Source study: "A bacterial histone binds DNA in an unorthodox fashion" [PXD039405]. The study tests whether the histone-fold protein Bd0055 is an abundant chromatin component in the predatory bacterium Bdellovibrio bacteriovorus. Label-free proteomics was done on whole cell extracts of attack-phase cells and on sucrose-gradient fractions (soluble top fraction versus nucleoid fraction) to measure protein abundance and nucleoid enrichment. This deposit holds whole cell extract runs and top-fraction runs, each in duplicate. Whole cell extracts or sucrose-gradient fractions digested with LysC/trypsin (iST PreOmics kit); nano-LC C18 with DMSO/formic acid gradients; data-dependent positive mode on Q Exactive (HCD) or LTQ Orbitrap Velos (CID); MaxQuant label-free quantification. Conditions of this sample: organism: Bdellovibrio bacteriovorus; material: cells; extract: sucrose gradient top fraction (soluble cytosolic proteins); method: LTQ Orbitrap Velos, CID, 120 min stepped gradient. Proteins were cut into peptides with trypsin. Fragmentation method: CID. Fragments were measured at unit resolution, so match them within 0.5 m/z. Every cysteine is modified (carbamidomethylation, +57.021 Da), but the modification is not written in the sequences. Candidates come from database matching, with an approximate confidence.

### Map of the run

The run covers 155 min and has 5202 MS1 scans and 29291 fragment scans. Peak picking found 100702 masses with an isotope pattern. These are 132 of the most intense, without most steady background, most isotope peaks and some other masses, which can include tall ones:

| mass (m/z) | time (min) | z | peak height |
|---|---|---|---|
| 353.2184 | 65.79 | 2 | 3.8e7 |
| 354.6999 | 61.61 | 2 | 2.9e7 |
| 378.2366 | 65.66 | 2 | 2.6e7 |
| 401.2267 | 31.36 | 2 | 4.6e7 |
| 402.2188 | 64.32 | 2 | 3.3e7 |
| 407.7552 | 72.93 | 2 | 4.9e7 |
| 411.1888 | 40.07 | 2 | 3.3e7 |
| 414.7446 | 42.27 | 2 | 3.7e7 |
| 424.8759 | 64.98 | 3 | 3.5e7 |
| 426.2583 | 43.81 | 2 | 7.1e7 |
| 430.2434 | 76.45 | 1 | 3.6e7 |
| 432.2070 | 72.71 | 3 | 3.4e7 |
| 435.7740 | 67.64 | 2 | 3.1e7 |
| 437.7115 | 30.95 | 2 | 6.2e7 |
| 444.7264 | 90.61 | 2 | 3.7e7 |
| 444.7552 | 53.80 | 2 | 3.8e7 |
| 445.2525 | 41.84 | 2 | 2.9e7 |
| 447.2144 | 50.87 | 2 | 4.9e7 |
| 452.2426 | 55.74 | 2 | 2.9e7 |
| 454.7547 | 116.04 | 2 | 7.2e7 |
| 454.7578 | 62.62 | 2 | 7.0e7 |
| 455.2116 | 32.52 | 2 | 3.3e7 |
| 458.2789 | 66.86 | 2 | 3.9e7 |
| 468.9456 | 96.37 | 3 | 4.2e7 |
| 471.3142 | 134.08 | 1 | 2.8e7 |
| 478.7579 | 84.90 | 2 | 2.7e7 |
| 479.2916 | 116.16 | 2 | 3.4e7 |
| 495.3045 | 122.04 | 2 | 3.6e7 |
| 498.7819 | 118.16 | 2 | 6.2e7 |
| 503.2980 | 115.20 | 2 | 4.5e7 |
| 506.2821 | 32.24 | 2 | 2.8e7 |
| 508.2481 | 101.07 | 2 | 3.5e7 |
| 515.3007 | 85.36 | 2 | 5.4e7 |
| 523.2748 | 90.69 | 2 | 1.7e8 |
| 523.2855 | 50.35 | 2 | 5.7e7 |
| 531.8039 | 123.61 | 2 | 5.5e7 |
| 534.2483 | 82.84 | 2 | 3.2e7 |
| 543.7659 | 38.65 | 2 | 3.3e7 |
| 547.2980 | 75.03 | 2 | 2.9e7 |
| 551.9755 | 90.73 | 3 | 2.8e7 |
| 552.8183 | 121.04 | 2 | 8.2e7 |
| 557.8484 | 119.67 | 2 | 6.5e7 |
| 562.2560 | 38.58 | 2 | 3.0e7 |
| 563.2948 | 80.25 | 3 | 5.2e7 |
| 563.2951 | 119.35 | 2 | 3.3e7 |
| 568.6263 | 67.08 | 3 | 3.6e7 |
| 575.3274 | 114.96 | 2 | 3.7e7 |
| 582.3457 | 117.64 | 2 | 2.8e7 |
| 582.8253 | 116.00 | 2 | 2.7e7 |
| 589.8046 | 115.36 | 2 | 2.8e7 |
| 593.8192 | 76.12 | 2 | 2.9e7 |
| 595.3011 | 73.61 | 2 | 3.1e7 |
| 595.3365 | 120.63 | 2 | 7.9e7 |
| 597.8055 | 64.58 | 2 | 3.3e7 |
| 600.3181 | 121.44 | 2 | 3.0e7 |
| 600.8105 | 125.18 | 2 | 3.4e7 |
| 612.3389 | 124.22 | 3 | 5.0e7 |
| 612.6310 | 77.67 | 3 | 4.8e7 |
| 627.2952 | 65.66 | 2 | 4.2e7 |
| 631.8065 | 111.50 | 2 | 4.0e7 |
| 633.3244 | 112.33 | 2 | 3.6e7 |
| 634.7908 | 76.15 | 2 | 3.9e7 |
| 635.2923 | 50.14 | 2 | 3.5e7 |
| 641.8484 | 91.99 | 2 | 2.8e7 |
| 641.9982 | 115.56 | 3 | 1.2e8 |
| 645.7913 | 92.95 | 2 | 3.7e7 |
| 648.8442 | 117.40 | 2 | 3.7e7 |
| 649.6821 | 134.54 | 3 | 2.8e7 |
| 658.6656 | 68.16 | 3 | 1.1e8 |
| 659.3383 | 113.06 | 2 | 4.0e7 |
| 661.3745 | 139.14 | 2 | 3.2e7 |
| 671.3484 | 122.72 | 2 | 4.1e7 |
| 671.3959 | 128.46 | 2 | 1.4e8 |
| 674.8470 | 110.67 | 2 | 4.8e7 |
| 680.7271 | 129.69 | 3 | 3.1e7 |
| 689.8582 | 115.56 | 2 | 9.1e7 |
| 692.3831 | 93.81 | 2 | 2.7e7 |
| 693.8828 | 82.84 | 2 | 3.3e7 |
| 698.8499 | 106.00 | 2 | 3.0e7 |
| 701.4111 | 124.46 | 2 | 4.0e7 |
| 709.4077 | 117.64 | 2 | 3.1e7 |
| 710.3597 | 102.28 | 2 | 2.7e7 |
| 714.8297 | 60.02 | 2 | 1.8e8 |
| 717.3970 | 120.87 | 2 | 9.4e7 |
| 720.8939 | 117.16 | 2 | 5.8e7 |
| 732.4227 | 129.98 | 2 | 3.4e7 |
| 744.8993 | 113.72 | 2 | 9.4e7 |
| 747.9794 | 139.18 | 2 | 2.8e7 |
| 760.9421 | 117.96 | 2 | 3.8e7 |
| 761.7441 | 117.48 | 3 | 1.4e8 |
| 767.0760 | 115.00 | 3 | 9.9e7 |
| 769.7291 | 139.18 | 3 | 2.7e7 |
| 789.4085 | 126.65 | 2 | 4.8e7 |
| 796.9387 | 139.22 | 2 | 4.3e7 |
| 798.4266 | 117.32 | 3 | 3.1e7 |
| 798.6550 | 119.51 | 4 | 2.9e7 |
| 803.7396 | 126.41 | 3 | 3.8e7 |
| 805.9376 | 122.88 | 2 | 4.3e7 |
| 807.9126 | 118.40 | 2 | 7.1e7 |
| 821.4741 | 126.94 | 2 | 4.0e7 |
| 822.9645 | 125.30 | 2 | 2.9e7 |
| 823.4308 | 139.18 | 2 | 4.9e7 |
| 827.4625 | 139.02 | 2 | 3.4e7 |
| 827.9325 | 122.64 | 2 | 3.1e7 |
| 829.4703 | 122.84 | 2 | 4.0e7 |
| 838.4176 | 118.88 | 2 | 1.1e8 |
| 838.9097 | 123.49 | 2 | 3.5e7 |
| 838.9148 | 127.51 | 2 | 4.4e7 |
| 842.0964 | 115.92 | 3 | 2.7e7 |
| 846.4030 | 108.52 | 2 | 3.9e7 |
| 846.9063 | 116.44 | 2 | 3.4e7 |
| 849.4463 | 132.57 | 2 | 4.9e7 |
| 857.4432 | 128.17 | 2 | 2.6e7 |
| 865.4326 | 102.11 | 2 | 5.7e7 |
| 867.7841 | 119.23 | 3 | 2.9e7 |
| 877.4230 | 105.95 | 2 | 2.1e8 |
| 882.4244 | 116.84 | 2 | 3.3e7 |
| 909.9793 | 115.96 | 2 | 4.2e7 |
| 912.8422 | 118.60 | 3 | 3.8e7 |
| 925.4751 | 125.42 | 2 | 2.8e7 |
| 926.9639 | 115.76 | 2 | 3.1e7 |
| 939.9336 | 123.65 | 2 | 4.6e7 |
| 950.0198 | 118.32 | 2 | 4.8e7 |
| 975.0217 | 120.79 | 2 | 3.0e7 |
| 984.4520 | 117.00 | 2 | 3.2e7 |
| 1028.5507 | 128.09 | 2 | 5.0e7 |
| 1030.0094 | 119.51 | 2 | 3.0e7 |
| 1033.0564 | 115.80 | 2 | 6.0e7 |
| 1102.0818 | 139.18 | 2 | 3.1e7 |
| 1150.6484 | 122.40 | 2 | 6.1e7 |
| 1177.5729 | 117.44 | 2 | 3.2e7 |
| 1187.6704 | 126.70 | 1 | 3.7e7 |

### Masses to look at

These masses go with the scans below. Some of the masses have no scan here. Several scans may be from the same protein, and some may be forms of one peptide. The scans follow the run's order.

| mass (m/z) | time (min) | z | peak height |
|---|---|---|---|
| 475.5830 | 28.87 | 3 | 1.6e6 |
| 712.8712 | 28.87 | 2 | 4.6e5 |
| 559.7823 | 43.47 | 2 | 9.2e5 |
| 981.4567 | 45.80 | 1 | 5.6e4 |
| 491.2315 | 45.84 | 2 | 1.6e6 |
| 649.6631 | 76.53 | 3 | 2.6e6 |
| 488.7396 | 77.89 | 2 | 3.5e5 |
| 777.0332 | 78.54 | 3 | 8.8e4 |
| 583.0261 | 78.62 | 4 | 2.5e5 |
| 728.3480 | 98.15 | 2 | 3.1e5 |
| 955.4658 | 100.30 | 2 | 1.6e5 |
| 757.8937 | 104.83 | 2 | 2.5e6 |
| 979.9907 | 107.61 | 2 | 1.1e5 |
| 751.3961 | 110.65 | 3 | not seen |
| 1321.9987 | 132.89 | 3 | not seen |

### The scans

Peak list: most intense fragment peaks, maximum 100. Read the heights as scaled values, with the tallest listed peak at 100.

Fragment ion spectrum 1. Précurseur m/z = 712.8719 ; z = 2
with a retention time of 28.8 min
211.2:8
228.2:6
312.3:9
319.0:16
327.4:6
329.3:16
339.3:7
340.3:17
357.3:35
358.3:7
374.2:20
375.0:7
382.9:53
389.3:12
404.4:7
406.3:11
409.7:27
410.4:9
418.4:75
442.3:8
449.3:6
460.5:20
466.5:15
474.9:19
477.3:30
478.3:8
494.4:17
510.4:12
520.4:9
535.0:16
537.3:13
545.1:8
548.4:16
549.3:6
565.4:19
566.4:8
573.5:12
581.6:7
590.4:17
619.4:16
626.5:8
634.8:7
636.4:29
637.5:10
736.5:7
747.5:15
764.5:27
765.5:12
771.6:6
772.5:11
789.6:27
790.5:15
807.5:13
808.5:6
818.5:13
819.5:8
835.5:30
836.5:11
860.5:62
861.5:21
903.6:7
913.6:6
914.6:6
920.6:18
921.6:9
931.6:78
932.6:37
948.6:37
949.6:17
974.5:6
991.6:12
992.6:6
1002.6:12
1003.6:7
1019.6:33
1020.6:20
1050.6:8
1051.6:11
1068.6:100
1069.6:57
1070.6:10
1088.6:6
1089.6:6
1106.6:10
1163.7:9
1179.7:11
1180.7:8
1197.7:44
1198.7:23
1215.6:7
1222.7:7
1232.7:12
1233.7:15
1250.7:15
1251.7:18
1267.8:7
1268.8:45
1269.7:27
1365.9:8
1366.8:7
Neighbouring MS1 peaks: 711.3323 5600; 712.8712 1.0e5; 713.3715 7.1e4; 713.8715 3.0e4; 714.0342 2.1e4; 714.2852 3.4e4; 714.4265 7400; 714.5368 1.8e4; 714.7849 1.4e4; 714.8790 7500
Putative IDs: {"RAEHAAQALASGSR": 0.99}
From: Flagellin (fliC1, Q5W1M9)
Fragment assignments:
  406.3 y4+
  590.4 y6+
  789.6 y8+
  860.5 y9+
  931.6 y10+
  1068.6 y11+
  535.0 y11++
  1197.7 y12+
  1268.8 y13+
  228.2 b2+
  357.3 b3+
  494.4 b4+
  565.4 b5+
  636.4 b6+
  764.5 b7+
  382.9 b7++
  835.5 b8+
  418.4 b8++
  948.6 b9+
  1019.6 b10+
  1106.6 b11+
  1163.7 b12+
  1250.7 b13+
  389.3 y4-NH3+
  771.6 y8-H2O+
  772.5 y8-NH3+
  913.6 y10-H2O+
  1050.6 y11-H2O+
  1051.6 y11-NH3+
  1179.7 y12-H2O+
  1251.7 y13-NH3+
  211.2 b2-NH3+
  339.3 b3-H2O+
  340.3 b3-NH3+
  548.4 b5-NH3+
  619.4 b6-NH3+
  747.5 b7-NH3+
  818.5 b8-NH3+
  1002.6 b10-NH3+
  1088.6 b11-H2O+
  1232.7 b13-H2O+
  1233.7 b13-NH3+
  329.3 a3+
  537.3 a5+
  736.5 a7+
  807.5 a8+
  920.6 a9+
  991.6 a10+
  1222.7 a13+
  477.3 y5+ or b4-NH3+
  358.3 b3+ M+1
  549.3 b5-NH3+ M+1
  566.4 b5+ M+1
  637.5 b6+ M+1
  765.5 b7+ M+1
  790.5 y8+ M+1
  819.5 b8-NH3+ M+1
  836.5 b8+ M+1
  861.5 y9+ M+1
  932.6 y10+ M+1
  949.6 b9+ M+1
  1003.6 b10-NH3+ M+1
  1020.6 b10+ M+1
  1069.6 y11+ M+1
  1198.7 y12+ M+1
  1269.7 y13+ M+1

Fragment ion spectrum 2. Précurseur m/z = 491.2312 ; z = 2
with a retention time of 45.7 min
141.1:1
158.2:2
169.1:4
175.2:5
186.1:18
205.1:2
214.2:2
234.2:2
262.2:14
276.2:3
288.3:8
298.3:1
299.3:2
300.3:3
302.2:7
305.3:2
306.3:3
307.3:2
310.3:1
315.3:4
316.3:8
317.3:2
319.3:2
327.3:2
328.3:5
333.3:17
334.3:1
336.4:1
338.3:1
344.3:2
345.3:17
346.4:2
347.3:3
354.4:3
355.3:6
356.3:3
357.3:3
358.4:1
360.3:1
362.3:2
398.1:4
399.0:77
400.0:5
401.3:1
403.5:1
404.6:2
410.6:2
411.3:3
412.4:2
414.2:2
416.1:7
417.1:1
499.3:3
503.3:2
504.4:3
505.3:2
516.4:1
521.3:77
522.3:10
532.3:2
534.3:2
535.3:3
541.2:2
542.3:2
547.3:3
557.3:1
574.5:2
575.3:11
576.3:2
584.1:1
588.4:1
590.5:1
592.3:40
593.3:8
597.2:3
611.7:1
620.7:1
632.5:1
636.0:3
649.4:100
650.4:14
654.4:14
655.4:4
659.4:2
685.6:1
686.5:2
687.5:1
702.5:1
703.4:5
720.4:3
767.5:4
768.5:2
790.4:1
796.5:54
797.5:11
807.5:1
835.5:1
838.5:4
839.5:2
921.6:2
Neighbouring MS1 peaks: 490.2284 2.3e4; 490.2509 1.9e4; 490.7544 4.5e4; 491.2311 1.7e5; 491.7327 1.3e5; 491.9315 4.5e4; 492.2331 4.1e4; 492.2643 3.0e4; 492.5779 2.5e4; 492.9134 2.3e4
Putative IDs: {"ANFGAMQSR": 0.99}
From: Flagellin (fliC1, Q5W1M9)
Fragment assignments:
  175.2 y1+
  262.2 y2+
  521.3 y4+
  592.3 y5+
  649.4 y6+
  796.5 y7+
  399.0 y7++
  186.1 b2+
  333.3 b3+
  720.4 b7+
  504.4 y4-NH3+
  169.1 b2-NH3+
  315.3 b3-H2O+
  703.4 b7-NH3+
  362.3 a4+
  575.3 b6-NH3+ or y5-NH3+
  522.3 y4+ M+1
  593.3 y5+ M+1
  650.4 y6+ M+1
  797.5 y7+ M+1

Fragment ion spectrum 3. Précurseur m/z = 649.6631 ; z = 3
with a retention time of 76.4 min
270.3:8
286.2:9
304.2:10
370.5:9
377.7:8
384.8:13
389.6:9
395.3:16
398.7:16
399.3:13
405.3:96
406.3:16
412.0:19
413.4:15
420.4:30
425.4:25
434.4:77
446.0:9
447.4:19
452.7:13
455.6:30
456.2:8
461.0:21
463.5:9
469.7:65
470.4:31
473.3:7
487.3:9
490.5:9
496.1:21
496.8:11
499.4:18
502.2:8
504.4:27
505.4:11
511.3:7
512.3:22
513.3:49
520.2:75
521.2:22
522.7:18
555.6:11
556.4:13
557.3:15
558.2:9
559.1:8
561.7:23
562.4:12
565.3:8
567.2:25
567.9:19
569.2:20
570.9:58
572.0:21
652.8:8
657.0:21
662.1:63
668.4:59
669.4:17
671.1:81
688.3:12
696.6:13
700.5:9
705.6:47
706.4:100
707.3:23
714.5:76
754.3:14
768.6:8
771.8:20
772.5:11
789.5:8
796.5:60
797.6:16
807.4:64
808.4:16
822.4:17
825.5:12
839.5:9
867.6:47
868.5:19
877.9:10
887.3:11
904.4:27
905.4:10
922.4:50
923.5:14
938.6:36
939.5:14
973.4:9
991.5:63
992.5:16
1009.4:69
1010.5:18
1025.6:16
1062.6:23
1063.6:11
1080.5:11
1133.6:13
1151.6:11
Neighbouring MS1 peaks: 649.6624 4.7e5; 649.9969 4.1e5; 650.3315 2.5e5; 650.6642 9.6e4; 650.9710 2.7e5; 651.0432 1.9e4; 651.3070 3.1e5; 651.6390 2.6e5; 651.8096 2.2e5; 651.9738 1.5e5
Putative IDs: {"LRELGVQAASDTVSDTER": 0.99}
From: Flagellin (fliC1, Q5W1M9)
Fragment assignments:
  405.3 y3+
  520.2 y4+
  706.4 y6+
  807.4 y7+
  922.4 y8+
  1009.4 y9+
  1080.5 y10+
  1151.6 y11+
  270.3 b2+
  399.3 b3+
  512.3 b4+
  668.4 b6+
  796.5 b7+
  867.6 b8+
  434.4 b8++
  938.6 b9+
  469.7 b9++
  1025.6 b10+
  513.3 b10++
  570.9 b11++
  671.1 b13++
  714.5 b14++
  822.4 b16++
  286.2 y2-H2O+
  502.2 y4-H2O+
  789.5 y7-H2O+
  904.4 y8-H2O+
  304.2 y2+ or y5++
  839.5 y16++ or a8+
  406.3 y3+ M+1
  521.2 y4+ M+1
  669.4 b6+ M+1
  707.3 y6+ M+1
  797.6 b7+ M+1
  808.4 y7+ M+1
  868.5 b8+ M+1
  923.5 y8+ M+1
  939.5 b9+ M+1
  1010.5 y9+ M+1

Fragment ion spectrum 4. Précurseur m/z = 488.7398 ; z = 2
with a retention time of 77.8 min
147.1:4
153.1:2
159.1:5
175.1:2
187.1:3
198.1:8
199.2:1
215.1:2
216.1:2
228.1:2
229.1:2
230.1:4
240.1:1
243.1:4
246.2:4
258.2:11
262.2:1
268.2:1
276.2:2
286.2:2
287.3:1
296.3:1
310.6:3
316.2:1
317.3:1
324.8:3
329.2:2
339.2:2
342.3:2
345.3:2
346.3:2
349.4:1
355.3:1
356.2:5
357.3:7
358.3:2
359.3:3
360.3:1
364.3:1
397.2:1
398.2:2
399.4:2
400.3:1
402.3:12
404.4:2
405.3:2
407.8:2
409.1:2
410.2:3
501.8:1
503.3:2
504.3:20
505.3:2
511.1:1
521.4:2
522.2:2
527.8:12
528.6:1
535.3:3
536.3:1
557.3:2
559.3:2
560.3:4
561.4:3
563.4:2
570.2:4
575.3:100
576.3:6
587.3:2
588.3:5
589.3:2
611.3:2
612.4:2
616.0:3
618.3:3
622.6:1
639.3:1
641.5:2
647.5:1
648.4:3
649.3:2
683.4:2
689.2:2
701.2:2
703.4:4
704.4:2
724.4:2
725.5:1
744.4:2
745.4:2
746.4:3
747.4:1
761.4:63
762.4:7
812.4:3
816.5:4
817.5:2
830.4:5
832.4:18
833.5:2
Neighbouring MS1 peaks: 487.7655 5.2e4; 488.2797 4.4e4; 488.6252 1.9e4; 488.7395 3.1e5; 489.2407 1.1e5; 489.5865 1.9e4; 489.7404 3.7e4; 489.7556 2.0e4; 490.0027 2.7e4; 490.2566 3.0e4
Putative IDs: {"GSAWADLEK": 0.99}
From: Diaminopimelate epimerase (dapF, Q6MRN0)
Fragment assignments:
  147.1 y1+
  276.2 y2+
  504.3 y4+
  575.3 y5+
  761.4 y6+
  832.4 y7+
  402.3 b4+
  588.3 b6+
  701.2 b7+
  830.4 b8+
  258.2 y2-H2O+
  198.1 b3-H2O+
  570.2 b6-H2O+
  812.4 b8-H2O+
  159.1 imm(W)
  505.3 y4+ M+1
  576.3 y5+ M+1
  589.3 b6+ M+1
  762.4 y6+ M+1
  833.5 y7+ M+1

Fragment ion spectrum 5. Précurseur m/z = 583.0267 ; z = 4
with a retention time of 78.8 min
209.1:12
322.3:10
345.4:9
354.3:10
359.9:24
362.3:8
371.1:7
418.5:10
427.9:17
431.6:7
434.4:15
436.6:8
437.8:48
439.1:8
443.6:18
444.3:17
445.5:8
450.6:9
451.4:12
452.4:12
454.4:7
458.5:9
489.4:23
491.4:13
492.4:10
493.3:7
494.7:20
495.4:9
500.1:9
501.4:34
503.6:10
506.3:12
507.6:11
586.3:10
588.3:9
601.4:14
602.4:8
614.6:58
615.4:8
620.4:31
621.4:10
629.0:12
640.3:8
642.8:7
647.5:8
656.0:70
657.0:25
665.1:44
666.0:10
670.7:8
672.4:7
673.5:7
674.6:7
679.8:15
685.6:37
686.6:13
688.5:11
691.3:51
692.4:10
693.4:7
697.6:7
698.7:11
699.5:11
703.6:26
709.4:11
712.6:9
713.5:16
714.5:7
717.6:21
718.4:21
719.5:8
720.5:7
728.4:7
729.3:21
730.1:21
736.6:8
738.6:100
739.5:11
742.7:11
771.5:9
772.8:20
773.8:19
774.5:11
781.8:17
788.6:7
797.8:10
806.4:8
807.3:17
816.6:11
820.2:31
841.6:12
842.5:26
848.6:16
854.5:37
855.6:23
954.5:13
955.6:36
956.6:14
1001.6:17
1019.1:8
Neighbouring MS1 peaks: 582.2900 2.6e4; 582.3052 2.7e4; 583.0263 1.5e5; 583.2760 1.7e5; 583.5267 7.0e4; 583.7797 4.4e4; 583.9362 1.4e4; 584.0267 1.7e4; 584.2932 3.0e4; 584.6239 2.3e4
Putative IDs: {"SHHDLQPAGANVTFYAEESAGK": 0.99}
From: Diaminopimelate epimerase (dapF, Q6MRN0)
Fragment assignments:
  491.4 y5+
  620.4 y6+
  691.3 y7+
  854.5 y8+
  1001.6 y9+
  501.4 y9++
  601.4 y11++
  806.4 y16++
  359.9 b6++
  614.6 b12++
  665.1 b13++
  738.6 b14++
  820.2 b15++
  673.5 y7-H2O+
  656.0 b13-H2O++
  1019.1 b19-H2O++
  362.3 y4+ or b3+
  621.4 y6+ M+1
  692.4 y7+ M+1

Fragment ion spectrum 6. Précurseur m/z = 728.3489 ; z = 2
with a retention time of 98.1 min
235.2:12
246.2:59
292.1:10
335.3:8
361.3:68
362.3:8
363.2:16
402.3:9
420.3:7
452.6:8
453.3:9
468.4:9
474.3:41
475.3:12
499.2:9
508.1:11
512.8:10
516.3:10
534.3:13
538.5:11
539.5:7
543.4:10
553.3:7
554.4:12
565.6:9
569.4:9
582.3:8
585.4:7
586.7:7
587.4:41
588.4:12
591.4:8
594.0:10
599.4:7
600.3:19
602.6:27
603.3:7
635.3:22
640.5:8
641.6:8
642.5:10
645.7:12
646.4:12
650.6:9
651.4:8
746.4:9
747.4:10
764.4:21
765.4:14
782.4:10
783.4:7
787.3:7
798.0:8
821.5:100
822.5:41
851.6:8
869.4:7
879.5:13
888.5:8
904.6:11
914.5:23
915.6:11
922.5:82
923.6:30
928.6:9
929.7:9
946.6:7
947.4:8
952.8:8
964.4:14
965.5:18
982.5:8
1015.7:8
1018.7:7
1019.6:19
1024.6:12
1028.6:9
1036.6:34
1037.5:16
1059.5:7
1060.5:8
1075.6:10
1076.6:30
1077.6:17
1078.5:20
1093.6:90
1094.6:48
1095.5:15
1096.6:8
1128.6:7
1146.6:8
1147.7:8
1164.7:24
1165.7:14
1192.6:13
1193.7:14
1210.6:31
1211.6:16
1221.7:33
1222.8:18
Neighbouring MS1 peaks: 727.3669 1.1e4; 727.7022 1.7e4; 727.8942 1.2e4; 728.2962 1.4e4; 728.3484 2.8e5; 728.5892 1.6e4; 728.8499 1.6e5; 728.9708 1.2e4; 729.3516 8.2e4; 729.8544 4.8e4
Putative IDs: {"M(ox)SGAGNTFSLIDAR": 0.99}
From: Diaminopimelate epimerase (dapF, Q6MRN0)
Fragment assignments:
  246.2 y2+
  361.3 y3+
  474.3 y4+
  587.4 y5+
  821.5 y7+
  922.5 y8+
  1036.6 y9+
  1093.6 y10+
  1164.7 y11+
  1221.7 y12+
  235.2 b2+
  292.1 b3+
  363.2 b4+
  420.3 b5+
  534.3 b6+
  635.3 b7+
  782.4 b8+
  869.4 b9+
  982.5 b10+
  1210.6 b12+
  569.4 y5-H2O+
  1018.7 y9-H2O+
  1019.6 y9-NH3+
  1075.6 y10-H2O+
  1146.6 y11-H2O+
  516.3 b6-H2O+
  764.4 b8-H2O+
  964.4 b10-H2O+
  965.5 b10-NH3+
  1078.5 b11-NH3+
  1192.6 b12-H2O+
  1193.7 b12-NH3+
  335.3 a4+
  402.3 b5-H2O+ or y7-H2O++
  362.3 y3+ M+1
  475.3 y4+ M+1
  588.4 y5+ M+1
  822.5 y7+ M+1
  923.6 y8+ M+1
  1037.5 y9+ M+1
  1094.6 y10+ M+1
  1165.7 y11+ M+1
  1211.6 b12+ M+1
  1222.8 y12+ M+1

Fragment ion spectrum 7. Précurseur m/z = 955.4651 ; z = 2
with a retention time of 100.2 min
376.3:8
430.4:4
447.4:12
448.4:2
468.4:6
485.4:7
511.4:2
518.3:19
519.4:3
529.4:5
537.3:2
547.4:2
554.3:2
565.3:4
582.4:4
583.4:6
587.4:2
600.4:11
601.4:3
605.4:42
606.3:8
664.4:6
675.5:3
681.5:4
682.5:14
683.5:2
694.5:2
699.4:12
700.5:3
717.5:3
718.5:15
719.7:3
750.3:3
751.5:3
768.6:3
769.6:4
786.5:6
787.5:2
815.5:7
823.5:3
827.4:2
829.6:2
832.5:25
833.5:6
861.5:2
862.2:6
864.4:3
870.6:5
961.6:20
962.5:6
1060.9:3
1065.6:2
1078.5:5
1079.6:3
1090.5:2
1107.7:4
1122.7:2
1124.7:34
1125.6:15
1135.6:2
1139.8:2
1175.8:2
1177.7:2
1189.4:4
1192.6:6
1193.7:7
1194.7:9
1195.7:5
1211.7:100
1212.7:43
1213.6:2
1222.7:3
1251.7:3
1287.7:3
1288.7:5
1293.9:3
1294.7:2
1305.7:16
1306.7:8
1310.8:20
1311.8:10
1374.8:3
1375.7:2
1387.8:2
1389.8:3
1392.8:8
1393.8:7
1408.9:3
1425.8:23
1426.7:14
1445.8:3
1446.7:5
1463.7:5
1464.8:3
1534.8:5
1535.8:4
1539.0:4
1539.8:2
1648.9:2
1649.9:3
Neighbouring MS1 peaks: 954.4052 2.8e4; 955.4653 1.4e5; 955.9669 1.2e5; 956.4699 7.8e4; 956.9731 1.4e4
Putative IDs: {"AVSNLDVSYENLSAANSR": 0.99}
From: Flagellin (fliC1, Q5W1M9)
Fragment assignments:
  376.3 y3+
  447.4 y4+
  518.3 y5+
  605.4 y6+
  718.5 y7+
  832.5 y8+
  961.6 y9+
  1124.7 y10+
  1211.7 y11+
  1310.8 y12+
  1425.8 y13+
  485.4 b5+
  600.4 b6+
  699.4 b7+
  786.5 b8+
  1078.5 b10+
  1192.6 b11+
  1305.7 b12+
  1392.8 b13+
  1463.7 b14+
  1534.8 b15+
  1648.9 b16+
  430.4 y4-NH3+
  587.4 y6-H2O+
  815.5 y8-NH3+
  1107.7 y10-NH3+
  1193.7 y11-H2O+
  1194.7 y11-NH3+
  468.4 b5-NH3+
  582.4 b6-H2O+
  583.4 b6-NH3+
  681.5 b7-H2O+
  682.5 b7-NH3+
  768.6 b8-H2O+
  1287.7 b12-H2O+
  1288.7 b12-NH3+
  1374.8 b13-H2O+
  1445.8 b14-H2O+
  1446.7 b14-NH3+
  448.4 y4+ M+1
  519.4 y5+ M+1
  601.4 b6+ M+1
  606.3 y6+ M+1
  683.5 b7-NH3+ M+1
  719.7 y7+ M+1
  787.5 b8+ M+1
  833.5 y8+ M+1
  962.5 y9+ M+1
  1079.6 b10+ M+1
  1125.6 y10+ M+1
  1195.7 y11-NH3+ M+1
  1212.7 y11+ M+1
  1306.7 b12+ M+1
  1311.8 y12+ M+1
  1393.8 b13+ M+1
  1426.7 y13+ M+1
  1464.8 b14+ M+1
  1535.8 b15+ M+1

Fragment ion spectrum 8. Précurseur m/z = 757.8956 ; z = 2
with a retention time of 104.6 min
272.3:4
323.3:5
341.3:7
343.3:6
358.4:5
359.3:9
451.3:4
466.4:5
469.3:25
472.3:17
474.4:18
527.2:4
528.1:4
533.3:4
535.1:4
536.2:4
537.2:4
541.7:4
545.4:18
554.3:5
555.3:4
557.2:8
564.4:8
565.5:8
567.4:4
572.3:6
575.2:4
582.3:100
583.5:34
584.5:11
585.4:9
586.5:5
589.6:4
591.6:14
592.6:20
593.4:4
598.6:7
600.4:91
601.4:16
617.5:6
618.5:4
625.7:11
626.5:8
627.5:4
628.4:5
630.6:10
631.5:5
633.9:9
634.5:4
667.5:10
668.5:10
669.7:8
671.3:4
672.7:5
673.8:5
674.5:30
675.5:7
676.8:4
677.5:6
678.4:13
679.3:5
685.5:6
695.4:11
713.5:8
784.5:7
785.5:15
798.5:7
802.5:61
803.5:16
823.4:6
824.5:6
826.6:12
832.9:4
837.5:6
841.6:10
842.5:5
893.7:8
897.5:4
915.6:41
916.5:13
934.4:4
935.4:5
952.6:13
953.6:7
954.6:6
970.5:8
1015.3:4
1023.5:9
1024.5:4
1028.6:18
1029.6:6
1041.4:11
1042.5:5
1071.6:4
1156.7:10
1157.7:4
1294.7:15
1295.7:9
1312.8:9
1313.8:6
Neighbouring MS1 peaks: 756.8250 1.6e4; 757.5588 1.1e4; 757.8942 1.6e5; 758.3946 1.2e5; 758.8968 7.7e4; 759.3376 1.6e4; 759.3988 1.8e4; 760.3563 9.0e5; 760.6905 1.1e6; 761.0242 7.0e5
Putative IDs: {"ETQQLIQEADRIA": 0.99}
From: Flagellin (fliC1, Q5W1M9)
Fragment assignments:
  474.4 y4+
  545.4 y5+
  674.5 y6+
  802.5 y7+
  915.6 y8+
  1028.6 y9+
  1156.7 y10+
  600.4 b5+
  713.5 b6+
  841.6 b7+
  970.5 b8+
  1312.8 b11+
  784.5 y7-H2O+
  785.5 y7-NH3+
  897.5 y8-H2O+
  469.3 b4-H2O+
  582.3 b5-H2O+
  695.4 b6-H2O+
  952.6 b8-H2O+
  1023.5 b9-H2O+
  1294.7 b11-H2O+
  572.3 a5+
  685.5 a6+
  359.3 y3+ or b3+
  583.5 b5-H2O+ M+1
  601.4 b5+ M+1
  675.5 y6+ M+1
  803.5 y7+ M+1
  842.5 b7+ M+1
  916.5 y8+ M+1
  1024.5 b9-H2O+ M+1
  1029.6 y9+ M+1
  1157.7 y10+ M+1
  1313.8 b11+ M+1

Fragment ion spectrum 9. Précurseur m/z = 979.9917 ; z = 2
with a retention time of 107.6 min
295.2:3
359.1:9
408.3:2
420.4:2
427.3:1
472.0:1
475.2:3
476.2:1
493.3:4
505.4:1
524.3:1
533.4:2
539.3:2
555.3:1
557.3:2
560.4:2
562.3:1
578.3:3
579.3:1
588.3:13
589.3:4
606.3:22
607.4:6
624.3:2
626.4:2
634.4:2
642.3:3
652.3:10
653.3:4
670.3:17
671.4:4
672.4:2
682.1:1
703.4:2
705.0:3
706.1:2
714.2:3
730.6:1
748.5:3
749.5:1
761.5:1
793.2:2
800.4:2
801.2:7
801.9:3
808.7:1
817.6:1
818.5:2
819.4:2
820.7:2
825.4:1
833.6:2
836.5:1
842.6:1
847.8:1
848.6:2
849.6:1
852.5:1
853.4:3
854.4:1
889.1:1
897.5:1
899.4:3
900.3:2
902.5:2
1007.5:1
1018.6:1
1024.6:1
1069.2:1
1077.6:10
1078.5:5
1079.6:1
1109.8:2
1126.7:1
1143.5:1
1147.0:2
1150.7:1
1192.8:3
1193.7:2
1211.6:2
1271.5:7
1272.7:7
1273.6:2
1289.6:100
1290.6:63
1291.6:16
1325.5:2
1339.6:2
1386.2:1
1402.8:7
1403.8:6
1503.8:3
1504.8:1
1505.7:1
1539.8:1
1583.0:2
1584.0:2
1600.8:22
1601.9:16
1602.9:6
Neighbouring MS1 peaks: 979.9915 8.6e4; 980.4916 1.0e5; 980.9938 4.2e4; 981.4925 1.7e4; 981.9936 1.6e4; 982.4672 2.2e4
Putative IDs: {"PGGM(ox)PTLPDVTENTLTATK": 0.95}
From: PilZ domain-containing protein (Bd0378, Q6MQT2)
Fragment assignments:
  420.4 y4+
  533.4 y5+
  748.5 y7+
  1077.6 y10+
  1289.6 y12+
  1402.8 y13+
  1503.8 y14+
  1600.8 y15+
  801.2 y15++
  359.1 b4+
  557.3 b6+
  670.3 b7+
  1325.5 b13+
  1272.7 y12-NH3+
  1583.0 y15-H2O+
  652.3 b7-H2O+
  642.3 a7+
  588.3 y11-H2O++ or y11-NH3++
  671.4 b7+ M+1
  749.5 y7+ M+1
  1078.5 y10+ M+1
  1273.6 y12-NH3+ M+1
  1290.6 y12+ M+1
  1403.8 y13+ M+1
  1504.8 y14+ M+1
  1584.0 y15-H2O+ M+1
  1601.9 y15+ M+1

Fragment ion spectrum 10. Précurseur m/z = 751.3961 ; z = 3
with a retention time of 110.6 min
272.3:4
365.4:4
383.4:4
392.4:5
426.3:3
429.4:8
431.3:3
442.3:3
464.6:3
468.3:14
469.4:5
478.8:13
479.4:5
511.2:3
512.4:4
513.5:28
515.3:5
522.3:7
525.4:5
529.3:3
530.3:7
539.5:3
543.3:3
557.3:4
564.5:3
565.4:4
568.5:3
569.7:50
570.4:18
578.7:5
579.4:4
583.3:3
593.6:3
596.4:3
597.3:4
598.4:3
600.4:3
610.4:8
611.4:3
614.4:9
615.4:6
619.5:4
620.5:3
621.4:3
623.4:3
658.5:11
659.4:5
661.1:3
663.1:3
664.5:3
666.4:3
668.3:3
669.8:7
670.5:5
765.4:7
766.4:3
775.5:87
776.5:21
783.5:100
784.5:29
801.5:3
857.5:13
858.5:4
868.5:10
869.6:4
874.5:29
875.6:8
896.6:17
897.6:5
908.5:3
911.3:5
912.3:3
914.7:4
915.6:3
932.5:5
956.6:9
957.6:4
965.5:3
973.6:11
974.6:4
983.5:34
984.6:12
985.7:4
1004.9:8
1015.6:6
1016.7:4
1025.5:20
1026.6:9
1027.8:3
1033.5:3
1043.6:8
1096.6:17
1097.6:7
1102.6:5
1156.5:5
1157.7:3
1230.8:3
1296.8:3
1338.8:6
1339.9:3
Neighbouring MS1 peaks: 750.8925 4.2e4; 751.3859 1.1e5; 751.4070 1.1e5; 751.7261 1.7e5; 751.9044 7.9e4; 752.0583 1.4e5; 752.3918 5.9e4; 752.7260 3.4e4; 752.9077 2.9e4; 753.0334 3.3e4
Putative IDs: {"PM(ox)SVVQAQVSILSIPEDAHSK": 0.99}
From: PilZ domain-containing protein (Bd0378, Q6MQT2)
Fragment assignments:
  442.3 y4+
  557.3 y5+
  783.5 y7+
  896.6 y8+
  983.5 y9+
  1096.6 y10+
  1296.8 y12+
  1004.9 y19++
  431.3 b4+
  530.3 b5+
  658.5 b6+
  857.5 b8+
  956.6 b9+
  478.8 b9++
  1043.6 b10+
  765.4 y7-H2O+
  1025.5 b10-H2O+
  513.5 b10-H2O++
  1338.8 b13-H2O+
  659.4 b6+ M+1
  784.5 y7+ M+1
  858.5 b8+ M+1
  897.6 y8+ M+1
  957.6 b9+ M+1
  984.6 y9+ M+1
  1026.6 b10-H2O+ M+1
  1097.6 y10+ M+1
  1339.9 b13-H2O+ M+1

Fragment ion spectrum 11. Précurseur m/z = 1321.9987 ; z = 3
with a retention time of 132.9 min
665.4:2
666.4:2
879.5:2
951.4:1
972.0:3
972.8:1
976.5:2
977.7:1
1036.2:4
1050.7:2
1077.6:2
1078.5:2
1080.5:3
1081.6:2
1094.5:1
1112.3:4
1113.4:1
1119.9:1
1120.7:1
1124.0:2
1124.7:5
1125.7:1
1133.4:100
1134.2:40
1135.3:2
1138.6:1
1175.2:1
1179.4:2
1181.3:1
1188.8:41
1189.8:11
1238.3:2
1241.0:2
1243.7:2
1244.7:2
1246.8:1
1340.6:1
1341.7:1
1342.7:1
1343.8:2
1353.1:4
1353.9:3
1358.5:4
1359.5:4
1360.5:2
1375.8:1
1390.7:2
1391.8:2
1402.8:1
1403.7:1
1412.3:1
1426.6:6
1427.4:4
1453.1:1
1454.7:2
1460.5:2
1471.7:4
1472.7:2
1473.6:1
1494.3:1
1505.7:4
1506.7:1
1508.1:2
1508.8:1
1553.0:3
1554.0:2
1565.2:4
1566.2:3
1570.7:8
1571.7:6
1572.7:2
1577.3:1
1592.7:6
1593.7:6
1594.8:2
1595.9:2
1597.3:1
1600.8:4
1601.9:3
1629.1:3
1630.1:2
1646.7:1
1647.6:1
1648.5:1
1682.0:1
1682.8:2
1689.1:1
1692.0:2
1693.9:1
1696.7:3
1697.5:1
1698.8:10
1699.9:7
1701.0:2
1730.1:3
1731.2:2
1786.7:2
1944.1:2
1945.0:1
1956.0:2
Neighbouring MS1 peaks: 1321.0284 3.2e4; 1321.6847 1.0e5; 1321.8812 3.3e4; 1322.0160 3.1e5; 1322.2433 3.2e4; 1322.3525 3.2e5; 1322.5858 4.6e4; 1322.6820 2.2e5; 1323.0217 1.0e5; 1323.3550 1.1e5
Putative IDs: {"DFLESDQNYFVIVQPPKPGGMPTLPDVTENTLTATK as its M+1 isotope": 0.55, "DFLESDQNYFVIVQ(deam)PPKPGGMPTLPDVTENTLTATK": 0.15, "DFLESDQNYFVIVQPPKPGGMPTLPDVTEN(deam)TLTATK": 0.10, "DFLESDQN(deam)YFVIVQPPKPGGMPTLPDVTENTLTATK": 0.05}
From: PilZ domain-containing protein (Bd0378, Q6MQT2)
Fragment assignments, assuming the first:
  1600.8 y15+
  972.0 y19++
  1036.2 y20++
  1133.4 y22++
  1730.1 y32++
  1112.3 b9+
  1358.5 b11+
  1471.7 b12+
  1570.7 b13+
  1698.8 b14+
  1113.4 b9+ M+1
  1359.5 b11+ M+1
  1472.7 b12+ M+1
  1571.7 b13+ M+1
  1601.9 y15+ M+1
  1699.9 b14+ M+1

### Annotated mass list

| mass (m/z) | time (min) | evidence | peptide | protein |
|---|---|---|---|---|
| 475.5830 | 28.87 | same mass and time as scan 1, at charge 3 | RAEHAAQALASGSR | fliC1 |
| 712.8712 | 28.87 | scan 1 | RAEHAAQALASGSR | fliC1 |
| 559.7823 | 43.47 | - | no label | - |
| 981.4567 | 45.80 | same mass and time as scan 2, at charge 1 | ANFGAMQSR | fliC1 |
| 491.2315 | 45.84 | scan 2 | ANFGAMQSR | fliC1 |
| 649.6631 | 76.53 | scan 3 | LRELGVQAASDTVSDTER | fliC1 |
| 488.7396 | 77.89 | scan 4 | GSAWADLEK | dapF |
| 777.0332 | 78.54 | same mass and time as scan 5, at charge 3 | SHHDLQPAGANVTFYAEESAGK | dapF |
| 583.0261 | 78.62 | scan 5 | SHHDLQPAGANVTFYAEESAGK | dapF |
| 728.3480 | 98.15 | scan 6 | M(ox)SGAGNTFSLIDAR | dapF |
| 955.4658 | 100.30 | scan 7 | AVSNLDVSYENLSAANSR | fliC1 |
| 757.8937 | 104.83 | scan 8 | ETQQLIQEADRIA | fliC1 |
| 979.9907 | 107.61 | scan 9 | PGGM(ox)PTLPDVTENTLTATK | PilZ domain-containing protein (Q6MQT2) |
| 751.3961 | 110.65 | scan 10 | PM(ox)SVVQAQVSILSIPEDAHSK | PilZ domain-containing protein (Q6MQT2) |
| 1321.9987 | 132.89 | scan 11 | DFLESDQNYFVIVQPPKPGGMPTLPDVTENTLTATK as its M+1 isotope (uncertain) | PilZ domain-containing protein (Q6MQT2) |

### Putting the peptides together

- Scans 1, 2, 3, 7 and 8: 5 peptides of Flagellin (fliC1, Q5W1M9). These scans cover residues 24-37, 92-109, 115-127, 204-212 and 216-233 of its 274 residues.
- Scans 4, 5 and 6: 3 peptides of Diaminopimelate epimerase (dapF, Q6MRN0). These scans cover residues 12-25, 27-35 and 187-208 of its 285 residues.
- Scans 9, 10 and 11: 3 peptides of PilZ domain-containing protein (Bd0378, Q6MQT2). These scans cover residues 25-45 and 61-96 of its 289 residues.